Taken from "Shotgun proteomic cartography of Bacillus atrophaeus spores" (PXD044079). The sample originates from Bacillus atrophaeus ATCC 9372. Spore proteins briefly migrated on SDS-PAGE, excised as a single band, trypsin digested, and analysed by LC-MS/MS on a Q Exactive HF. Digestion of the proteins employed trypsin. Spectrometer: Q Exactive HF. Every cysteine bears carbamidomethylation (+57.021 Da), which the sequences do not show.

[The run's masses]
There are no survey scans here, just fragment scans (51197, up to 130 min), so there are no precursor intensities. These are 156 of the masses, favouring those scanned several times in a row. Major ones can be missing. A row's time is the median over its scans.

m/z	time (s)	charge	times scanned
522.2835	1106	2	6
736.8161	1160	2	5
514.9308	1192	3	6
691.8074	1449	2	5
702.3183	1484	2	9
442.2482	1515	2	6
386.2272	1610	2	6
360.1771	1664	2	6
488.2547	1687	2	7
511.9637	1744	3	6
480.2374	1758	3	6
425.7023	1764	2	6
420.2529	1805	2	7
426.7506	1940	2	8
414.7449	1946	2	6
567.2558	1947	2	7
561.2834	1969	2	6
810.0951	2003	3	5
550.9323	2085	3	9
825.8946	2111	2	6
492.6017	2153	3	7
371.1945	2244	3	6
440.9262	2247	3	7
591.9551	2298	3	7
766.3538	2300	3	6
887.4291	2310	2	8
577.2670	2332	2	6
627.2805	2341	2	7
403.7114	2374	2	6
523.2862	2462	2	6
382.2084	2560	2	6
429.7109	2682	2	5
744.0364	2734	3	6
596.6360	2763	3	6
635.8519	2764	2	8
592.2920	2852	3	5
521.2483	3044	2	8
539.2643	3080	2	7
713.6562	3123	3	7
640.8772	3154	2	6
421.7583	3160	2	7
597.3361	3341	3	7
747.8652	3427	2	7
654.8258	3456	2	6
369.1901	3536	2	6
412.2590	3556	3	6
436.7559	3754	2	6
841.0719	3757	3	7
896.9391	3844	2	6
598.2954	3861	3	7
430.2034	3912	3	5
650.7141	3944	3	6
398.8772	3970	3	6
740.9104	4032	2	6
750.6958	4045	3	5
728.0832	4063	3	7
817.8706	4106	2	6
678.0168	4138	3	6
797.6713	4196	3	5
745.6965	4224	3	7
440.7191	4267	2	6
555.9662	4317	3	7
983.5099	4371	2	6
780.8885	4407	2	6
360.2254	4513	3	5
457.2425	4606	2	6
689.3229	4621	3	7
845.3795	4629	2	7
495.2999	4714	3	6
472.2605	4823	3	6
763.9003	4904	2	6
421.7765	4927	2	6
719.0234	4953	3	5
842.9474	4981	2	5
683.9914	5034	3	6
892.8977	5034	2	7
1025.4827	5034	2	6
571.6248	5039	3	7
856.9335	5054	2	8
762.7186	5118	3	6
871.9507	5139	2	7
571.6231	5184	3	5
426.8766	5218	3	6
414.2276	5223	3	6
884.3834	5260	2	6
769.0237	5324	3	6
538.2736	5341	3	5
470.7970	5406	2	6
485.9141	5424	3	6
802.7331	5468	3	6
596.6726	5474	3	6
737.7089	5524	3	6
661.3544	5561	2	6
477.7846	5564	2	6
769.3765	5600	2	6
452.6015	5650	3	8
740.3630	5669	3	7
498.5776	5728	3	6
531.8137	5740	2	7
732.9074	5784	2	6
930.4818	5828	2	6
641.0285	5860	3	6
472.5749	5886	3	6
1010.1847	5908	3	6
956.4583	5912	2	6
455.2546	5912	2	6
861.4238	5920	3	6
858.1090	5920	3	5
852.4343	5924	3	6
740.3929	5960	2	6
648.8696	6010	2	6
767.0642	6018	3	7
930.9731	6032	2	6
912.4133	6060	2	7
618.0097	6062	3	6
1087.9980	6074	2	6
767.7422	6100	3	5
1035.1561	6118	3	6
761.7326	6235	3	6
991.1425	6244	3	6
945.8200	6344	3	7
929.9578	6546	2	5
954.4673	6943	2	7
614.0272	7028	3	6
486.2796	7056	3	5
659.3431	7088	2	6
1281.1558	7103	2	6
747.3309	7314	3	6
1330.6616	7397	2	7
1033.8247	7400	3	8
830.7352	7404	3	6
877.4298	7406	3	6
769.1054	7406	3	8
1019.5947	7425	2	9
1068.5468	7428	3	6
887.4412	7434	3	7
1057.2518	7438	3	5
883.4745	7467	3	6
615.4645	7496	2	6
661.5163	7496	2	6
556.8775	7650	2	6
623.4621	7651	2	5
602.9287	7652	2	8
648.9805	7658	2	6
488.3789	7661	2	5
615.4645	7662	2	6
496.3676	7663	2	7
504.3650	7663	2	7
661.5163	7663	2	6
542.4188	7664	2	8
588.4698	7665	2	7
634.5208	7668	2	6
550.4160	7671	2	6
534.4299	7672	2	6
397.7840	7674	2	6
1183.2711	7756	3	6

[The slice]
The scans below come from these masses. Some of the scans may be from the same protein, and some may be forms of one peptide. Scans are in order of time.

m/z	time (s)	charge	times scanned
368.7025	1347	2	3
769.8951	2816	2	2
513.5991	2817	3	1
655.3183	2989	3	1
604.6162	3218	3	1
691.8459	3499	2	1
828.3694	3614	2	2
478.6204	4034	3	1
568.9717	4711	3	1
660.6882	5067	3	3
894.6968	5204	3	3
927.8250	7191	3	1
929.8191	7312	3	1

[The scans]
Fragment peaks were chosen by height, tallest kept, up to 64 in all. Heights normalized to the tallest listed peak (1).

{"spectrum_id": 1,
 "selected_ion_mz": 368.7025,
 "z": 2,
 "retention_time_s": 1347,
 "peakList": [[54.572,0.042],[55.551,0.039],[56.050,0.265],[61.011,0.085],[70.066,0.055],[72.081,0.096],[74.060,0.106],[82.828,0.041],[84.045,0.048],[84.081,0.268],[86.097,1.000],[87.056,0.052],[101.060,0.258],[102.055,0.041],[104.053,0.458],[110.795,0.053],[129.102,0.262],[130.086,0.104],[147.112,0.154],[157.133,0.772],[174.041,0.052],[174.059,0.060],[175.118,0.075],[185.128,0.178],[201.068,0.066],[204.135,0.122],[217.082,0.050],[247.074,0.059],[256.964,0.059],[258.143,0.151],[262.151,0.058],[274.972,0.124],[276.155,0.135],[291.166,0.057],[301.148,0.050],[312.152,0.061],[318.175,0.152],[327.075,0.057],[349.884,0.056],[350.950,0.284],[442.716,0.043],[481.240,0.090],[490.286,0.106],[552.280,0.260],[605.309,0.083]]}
Peaks accounted for:
- imm(K-NH3), 84.08
- imm(L/I), 86.10
- imm(N), 87.06
- y1-H2O, 129.10
- y1-NH3, 130.09
- y1, 147.11
- a2, 157.13
- b2, 185.13
- y2, 204.14
- y3-NH3, 301.15
- y3, 318.18
- y4, 481.24
- y5, 552.28
Match: ALAYNGK (prob. 0.99)

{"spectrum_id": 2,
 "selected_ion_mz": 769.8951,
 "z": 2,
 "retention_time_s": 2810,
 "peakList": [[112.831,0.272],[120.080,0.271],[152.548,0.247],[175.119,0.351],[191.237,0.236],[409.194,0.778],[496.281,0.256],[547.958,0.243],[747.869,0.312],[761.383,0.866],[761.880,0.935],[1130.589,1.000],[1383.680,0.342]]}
Peaks accounted for:
- y1, 175.12
- b3, 409.19
- p-NH3++, 761.38
- p-NH3++ M+1, 761.88
- y11, 1130.59
Match: RHDTWPTASAAIGR (prob. 0.60)

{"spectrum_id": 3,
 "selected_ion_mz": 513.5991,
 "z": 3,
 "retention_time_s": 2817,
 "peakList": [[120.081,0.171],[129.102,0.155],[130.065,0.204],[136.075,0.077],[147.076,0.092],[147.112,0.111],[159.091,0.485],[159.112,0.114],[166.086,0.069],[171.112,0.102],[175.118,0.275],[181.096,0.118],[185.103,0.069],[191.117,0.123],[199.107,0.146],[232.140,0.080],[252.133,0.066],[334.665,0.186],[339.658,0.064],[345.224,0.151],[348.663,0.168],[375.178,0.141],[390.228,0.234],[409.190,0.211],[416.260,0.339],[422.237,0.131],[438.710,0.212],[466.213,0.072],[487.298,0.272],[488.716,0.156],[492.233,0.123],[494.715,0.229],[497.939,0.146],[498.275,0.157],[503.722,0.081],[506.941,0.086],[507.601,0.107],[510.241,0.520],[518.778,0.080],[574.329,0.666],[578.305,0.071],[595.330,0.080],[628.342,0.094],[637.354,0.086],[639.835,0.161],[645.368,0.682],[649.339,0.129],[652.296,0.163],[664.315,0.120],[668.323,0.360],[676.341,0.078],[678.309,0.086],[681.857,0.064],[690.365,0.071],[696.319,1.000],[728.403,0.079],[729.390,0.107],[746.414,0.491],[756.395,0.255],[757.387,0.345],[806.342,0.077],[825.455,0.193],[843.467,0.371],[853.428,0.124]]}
Peaks accounted for:
- imm(W), 159.09
- IG internal, 171.11
- y1, 175.12
- PT-H2O internal, 181.10
- PT internal, 199.11
- y2, 232.14
- b5-H2O++, 339.66
- y3, 345.22
- b5++, 348.66
- b3, 409.19
- y4, 416.26
- y9++, 422.24
- b7-H2O++, 438.71
- y5, 487.30
- b4-H2O, 492.23
- b4, 510.24
- y6, 574.33
- y7-NH3, 628.34
- y7, 645.37
- a5, 668.32
- b5-H2O, 678.31
- b5, 696.32
- y8-H2O, 728.40
- y8-NH3, 729.39
- y8, 746.41
- y9-H2O, 825.46
- y9, 843.47
Match: RHDTWPTASAAIGR (prob. 0.99)

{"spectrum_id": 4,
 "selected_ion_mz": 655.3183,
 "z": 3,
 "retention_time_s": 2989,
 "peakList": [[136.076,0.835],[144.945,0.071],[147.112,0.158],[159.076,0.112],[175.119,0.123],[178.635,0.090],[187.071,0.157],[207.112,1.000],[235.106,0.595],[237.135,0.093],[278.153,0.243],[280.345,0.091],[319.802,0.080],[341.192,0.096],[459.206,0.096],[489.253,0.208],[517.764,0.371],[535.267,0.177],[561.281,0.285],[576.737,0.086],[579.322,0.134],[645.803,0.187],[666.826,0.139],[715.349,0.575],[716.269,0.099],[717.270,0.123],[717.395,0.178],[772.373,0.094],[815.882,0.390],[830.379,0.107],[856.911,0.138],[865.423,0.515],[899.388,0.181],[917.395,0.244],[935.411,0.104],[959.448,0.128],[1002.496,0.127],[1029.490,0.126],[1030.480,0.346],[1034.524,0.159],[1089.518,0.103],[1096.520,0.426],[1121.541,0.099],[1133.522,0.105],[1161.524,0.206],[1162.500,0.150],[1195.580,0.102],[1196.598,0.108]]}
Peaks accounted for:
- imm(Y), 136.08
- y1, 147.11
- a2, 207.11
- b2, 235.11
- HV internal, 237.14
- y3, 341.19
- y11++, 666.83
- y12++, 715.35
- y13++, 772.37
- y14++, 815.88
- y15-NH3++, 856.91
- y15++, 865.42
- y8, 959.45
- y9, 1096.52
- y10, 1195.58
Match: AYVSNPHVHFDLNEHGK (prob. 0.99)

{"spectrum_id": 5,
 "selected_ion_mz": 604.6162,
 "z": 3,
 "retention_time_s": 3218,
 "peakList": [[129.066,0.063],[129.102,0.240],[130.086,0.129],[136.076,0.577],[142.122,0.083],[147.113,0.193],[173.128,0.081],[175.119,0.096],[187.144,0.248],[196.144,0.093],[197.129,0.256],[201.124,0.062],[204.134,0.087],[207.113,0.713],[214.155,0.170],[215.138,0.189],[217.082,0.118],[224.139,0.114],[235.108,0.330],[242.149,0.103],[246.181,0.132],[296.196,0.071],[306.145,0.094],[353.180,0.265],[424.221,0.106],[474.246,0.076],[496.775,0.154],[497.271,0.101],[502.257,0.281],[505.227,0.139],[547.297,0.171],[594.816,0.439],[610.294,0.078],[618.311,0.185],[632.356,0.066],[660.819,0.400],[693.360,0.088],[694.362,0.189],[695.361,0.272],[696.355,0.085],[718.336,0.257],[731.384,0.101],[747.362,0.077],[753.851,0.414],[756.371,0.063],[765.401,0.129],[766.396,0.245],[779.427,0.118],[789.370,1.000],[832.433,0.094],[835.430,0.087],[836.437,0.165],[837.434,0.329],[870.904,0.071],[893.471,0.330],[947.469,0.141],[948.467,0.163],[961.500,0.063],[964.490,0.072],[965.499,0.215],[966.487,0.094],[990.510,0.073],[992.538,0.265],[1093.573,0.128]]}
Peaks accounted for:
- imm(Y), 136.08
- y1, 175.12
- a2, 207.11
- b2, 235.11
- b3, 306.15
- y8++, 502.26
- y10++, 610.29
- y11++, 660.82
- y12++, 718.34
- y13++, 753.85
- y6-NH3, 756.37
- y14++, 789.37
- y15++, 870.90
Match: AYAADTTDMVNEAQRR (prob. 0.99)

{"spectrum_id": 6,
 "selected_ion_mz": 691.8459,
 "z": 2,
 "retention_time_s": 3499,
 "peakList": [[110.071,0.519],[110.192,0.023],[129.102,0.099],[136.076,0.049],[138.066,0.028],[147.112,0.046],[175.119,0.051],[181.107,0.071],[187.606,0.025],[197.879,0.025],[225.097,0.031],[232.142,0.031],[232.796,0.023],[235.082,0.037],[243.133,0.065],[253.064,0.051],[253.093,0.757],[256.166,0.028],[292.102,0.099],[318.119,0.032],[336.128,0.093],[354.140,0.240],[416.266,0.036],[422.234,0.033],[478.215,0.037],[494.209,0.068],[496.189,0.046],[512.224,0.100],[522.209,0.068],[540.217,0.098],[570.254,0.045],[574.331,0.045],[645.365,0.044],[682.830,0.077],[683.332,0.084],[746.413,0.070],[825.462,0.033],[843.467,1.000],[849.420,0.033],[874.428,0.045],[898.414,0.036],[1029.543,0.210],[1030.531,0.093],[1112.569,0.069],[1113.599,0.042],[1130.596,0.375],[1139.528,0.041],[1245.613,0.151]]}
Against scan 3, this peptide measures about 156.10 Da lighter. Shared peaks include that scan's y1, y2, y4, y6, y7, y8, y9 and y9++. Shifted by that mass: scan 3's b3 to 253.09 (b2 here), b4 to 354.14 (b3 here), b5 to 540.22 (b4 here).
Peaks accounted for:
- imm(H), 110.07
- y1, 175.12
- a2, 225.10
- y2, 232.14
- b2-H2O, 235.08
- b2, 253.09
- AAI internal, 256.17
- b3-H2O, 336.13
- b3, 354.14
- y4, 416.27
- y9++, 422.23
- a4, 512.22
- b4-H2O, 522.21
- b4, 540.22
- y6, 574.33
- y7, 645.37
- p-H2O++, 682.83
- p-NH3++, 683.33
- y8, 746.41
- y9-H2O, 825.46
- y9, 843.47
- y10, 1029.54
- y11-H2O, 1112.57
- y11, 1130.60
- y12, 1245.61
Match: HDTWPTASAAIGR (prob. 0.99)

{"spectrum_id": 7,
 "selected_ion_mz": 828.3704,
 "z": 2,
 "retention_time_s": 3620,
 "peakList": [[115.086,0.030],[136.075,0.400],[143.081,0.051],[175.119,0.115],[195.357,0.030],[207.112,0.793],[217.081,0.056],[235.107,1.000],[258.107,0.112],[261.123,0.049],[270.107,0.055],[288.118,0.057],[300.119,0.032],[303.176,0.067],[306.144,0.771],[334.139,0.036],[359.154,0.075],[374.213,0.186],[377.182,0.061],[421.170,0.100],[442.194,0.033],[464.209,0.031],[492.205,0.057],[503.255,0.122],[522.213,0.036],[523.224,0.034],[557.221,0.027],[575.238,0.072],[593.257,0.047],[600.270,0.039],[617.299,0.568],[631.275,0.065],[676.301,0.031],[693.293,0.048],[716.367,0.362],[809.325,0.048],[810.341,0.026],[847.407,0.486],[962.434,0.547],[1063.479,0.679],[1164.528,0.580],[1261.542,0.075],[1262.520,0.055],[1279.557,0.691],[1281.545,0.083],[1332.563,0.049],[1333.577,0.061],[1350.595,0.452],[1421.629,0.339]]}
Compared with scan 5, this peptide measures about 156.10 Da lighter. The peaks in common include scan 5's b2, b3 and y1.
Peaks accounted for:
- AA-CO internal, 115.09
- imm(Y), 136.08
- AA internal, 143.08
- y1, 175.12
- a2, 207.11
- DT internal, 217.08
- b2, 235.11
- AAD internal, 258.11
- ADT-H2O internal, 270.11
- ADT internal, 288.12
- y2, 303.18
- b3, 306.14
- AADT internal, 359.15
- y3, 374.21
- b4, 377.18
- YAAD internal, 421.17
- b5, 492.21
- y4, 503.26
- b6, 593.26
- y5-NH3, 600.27
- y5, 617.30
- y11-H2O++, 631.28
- y6, 716.37
- b8, 809.33
- y7, 847.41
- y8, 962.43
- y9, 1063.48
- y10, 1164.53
- y11-H2O, 1261.54
- y11-NH3, 1262.52
- y11, 1279.56
- y12-NH3, 1333.58
- y12, 1350.60
- y13, 1421.63
Match: AYAADTTDMVNEAQR (prob. 0.99)

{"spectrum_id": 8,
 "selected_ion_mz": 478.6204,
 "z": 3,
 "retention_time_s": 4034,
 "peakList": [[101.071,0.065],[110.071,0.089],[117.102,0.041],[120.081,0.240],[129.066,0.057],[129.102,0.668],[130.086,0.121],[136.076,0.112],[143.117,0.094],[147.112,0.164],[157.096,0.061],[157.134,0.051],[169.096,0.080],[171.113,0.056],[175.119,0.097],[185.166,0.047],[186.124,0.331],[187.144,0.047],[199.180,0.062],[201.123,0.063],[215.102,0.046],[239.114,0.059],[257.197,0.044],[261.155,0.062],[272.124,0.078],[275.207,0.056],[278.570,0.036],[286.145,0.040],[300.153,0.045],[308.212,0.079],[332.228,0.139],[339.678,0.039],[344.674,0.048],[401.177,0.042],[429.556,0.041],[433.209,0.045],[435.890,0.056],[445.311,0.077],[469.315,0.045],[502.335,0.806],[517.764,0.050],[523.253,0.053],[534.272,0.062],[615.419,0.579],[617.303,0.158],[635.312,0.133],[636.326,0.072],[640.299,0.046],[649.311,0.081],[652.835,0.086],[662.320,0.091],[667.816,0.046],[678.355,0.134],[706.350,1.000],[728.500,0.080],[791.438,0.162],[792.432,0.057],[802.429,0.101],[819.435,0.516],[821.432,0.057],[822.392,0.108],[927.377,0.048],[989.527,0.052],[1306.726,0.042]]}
Peaks accounted for:
- imm(F), 120.08
- y1-H2O, 129.10
- y1-NH3, 130.09
- LG-CO internal, 143.12
- y1, 147.11
- LG internal, 171.11
- GK internal, 186.12
- y2-H2O, 257.20
- y2, 275.21
- y6++, 308.21
- y3, 332.23
- b6-H2O++, 344.67
- y4, 445.31
- y5, 502.34
- y6, 615.42
- b5-H2O, 617.30
- b5, 635.31
- a6, 678.36
- b6, 706.35
- y7, 728.50
- a7, 791.44
- b7, 819.44
Match: ERFTTAILGLGKK (prob. 0.99)

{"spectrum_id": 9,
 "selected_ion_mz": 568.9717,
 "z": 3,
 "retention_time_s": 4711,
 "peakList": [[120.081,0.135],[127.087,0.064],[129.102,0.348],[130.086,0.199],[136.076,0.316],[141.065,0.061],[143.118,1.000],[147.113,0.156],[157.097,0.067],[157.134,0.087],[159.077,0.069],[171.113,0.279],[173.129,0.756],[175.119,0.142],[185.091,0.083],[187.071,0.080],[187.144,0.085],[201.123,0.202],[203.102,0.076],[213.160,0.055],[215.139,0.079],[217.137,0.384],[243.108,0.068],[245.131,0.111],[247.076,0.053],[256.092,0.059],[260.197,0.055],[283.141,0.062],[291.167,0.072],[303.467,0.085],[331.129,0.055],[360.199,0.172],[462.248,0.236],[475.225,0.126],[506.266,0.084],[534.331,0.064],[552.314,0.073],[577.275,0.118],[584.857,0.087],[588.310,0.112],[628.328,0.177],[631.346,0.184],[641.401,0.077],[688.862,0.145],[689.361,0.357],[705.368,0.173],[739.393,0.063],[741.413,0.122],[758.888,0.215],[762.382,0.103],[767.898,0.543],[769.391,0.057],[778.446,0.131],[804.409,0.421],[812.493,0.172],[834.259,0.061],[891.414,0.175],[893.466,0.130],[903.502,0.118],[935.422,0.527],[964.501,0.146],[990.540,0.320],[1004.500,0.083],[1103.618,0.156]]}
Peaks accounted for:
- a2, 143.12
- b2, 171.11
- y1, 175.12
- y4, 462.25
- y10++, 552.31
- y5, 577.28
- y12++, 631.35
- y13++, 688.86
- y6, 705.37
- y14++, 739.39
- y15-H2O++, 758.89
- y15++, 767.90
- y8, 903.50
- y9, 990.54
- y10, 1103.62
Match: AVGTDGTLSVVKDVGMR (prob. 0.99)

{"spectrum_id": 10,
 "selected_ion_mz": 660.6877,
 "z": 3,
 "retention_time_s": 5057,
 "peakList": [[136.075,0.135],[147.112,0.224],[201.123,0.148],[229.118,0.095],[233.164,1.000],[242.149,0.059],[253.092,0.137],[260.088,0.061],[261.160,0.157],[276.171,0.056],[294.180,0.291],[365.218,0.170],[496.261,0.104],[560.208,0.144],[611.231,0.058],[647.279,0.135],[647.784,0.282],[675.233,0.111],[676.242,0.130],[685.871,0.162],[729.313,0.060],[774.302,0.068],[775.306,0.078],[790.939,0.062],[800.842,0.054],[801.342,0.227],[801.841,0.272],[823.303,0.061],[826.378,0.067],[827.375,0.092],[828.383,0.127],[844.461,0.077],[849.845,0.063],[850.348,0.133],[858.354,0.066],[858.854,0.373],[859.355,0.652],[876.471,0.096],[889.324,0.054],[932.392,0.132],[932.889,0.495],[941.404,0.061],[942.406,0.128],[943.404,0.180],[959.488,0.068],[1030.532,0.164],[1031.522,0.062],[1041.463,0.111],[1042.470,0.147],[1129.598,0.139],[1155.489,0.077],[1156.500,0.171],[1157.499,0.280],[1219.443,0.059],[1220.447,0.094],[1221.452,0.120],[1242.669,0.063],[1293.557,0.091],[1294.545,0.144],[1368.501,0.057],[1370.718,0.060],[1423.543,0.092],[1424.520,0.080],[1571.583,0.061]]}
Peaks accounted for:
- a2, 201.12
- b2, 229.12
- y14++, 685.87
- y16++, 790.94
- y8, 844.46
- y19++, 876.47
- y9, 959.49
- y10, 1030.53
- y11, 1129.60
- y12, 1242.67
Match: VEGGGPIGAIVADANAKGEVR (prob. 0.90)

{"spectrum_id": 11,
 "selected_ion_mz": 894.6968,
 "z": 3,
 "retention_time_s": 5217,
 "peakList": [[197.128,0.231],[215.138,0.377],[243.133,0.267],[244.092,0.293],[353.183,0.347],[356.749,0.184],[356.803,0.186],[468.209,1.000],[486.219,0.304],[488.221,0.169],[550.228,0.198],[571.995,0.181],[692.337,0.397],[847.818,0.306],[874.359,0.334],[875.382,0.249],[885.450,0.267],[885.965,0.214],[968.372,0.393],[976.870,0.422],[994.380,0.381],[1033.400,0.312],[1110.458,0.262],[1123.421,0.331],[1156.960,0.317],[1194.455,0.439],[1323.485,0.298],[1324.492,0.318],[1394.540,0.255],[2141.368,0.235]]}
Peaks accounted for:
- a2, 215.14
- b2, 243.13
- QD internal, 244.09
- b3-H2O, 353.18
- b4-H2O, 468.21
- b4, 486.22
- y4, 550.23
- y14++, 847.82
- y16-NH3++, 968.37
- y16++, 976.87
- y7, 994.38
- y17++, 1033.40
- y8, 1123.42
- y9, 1194.46
- y10, 1323.49
- y10 M+1, 1324.49
- y11, 1394.54
Match: EIQDMIEEDGQAEAECHFCNEK (prob. 0.99)

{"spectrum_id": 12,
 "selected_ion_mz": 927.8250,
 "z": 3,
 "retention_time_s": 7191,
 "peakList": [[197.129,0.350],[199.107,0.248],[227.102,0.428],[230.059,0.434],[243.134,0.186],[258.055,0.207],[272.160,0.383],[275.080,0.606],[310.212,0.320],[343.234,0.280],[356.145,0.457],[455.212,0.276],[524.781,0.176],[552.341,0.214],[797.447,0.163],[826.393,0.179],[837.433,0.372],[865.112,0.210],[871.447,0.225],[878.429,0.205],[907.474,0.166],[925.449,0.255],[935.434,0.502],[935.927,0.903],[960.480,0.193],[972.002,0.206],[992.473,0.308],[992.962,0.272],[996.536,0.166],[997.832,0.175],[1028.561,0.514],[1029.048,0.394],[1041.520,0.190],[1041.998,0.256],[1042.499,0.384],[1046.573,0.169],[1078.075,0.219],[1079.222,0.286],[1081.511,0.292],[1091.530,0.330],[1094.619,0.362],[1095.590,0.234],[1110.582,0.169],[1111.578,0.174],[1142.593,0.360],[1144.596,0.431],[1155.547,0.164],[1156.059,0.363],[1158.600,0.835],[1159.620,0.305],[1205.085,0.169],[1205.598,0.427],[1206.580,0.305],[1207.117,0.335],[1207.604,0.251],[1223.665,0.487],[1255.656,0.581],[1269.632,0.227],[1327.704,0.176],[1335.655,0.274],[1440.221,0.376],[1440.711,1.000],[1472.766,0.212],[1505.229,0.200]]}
Peaks accounted for:
- b3, 272.16
- y3, 343.23
- y22+++, 837.43
- y16++, 907.47
- y17++, 972.00
- y18++, 1028.56
- y19++, 1078.08
- y20++, 1142.59
- y10, 1158.60
- y21++, 1207.12
- y22++, 1255.66
- y13, 1472.77
Match: GLTPEEVLEEVLGEKPDILETM(+15.99)PVK (prob. 0.90)

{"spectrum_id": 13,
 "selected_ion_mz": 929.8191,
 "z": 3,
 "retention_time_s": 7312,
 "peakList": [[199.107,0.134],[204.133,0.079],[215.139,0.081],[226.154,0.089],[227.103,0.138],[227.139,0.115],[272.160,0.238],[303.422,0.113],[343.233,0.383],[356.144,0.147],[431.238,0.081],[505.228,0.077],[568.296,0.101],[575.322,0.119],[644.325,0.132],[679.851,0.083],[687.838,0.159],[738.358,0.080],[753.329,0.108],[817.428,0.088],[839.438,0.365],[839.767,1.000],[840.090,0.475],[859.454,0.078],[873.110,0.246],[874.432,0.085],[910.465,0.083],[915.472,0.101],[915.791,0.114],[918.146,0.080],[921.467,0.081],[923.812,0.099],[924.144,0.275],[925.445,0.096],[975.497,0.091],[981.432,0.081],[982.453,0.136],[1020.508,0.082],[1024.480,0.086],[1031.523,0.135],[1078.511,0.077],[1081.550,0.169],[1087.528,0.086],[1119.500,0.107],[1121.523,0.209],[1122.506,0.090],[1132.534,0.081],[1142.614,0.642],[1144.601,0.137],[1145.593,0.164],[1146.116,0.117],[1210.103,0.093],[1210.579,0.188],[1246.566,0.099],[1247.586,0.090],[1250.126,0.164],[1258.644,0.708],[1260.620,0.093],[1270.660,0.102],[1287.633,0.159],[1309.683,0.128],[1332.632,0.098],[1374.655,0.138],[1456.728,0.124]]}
Peaks accounted for:
- b3, 272.16
- y3, 343.23
- PEE internal, 356.14
- PEEVL internal, 568.30
- y5, 575.32
- b8, 839.44
- y23+++, 873.11
- y16++, 910.47
- p-H2O+++, 923.81
- p-NH3+++, 924.14
- y18++, 1031.52
- y10, 1142.61
- y20++, 1145.59
- y21++, 1210.10
- y22-NH3++, 1250.13
- y22++, 1258.64
- b12, 1309.68
Match: GLTPEEVLEEVLGEKPDILETMPVK with a sodium ion in place of a proton (+21.982 Da) (unlocalised) (prob. 0.40)

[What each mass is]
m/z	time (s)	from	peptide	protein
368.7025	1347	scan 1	ALAYNGK	hslO
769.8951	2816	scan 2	RHDTWPTASAAIGR (uncertain)	hslO, if the peptide is right
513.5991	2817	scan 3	RHDTWPTASAAIGR	hslO
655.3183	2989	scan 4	AYVSNPHVHFDLNEHGK	hslO
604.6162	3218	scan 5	AYAADTTDMVNEAQRR	hslO
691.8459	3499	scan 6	HDTWPTASAAIGR	hslO
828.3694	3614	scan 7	AYAADTTDMVNEAQR	hslO
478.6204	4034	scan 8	ERFTTAILGLGKK	hslO
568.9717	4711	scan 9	AVGTDGTLSVVKDVGMR	hslO
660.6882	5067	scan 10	VEGGGPIGAIVADANAKGEVR	hslO
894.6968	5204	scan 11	EIQDMIEEDGQAEAECHFCNEK	hslO
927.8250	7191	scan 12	GLTPEEVLEEVLGEKPDILETM(+15.99)PVK	hslO
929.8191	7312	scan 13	GLTPEEVLEEVLGEKPDILETMPVK with a sodium ion in place of a proton (+21.982 Da); the site is not settled (only a guess)	hslO, if the peptide is right

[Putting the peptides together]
- Scans 1, 3, 4, 5, 6, 7, 8, 9, 10, 11 and 12: 11 peptides of 33 kDa chaperonin (hslO, A0ABM5M3H8). These scans cover residues 7-13, 16-44, 66-103, 109-125, 208-232 and 240-274 of its 291 residues. Scans 2 and 13 may belong here too.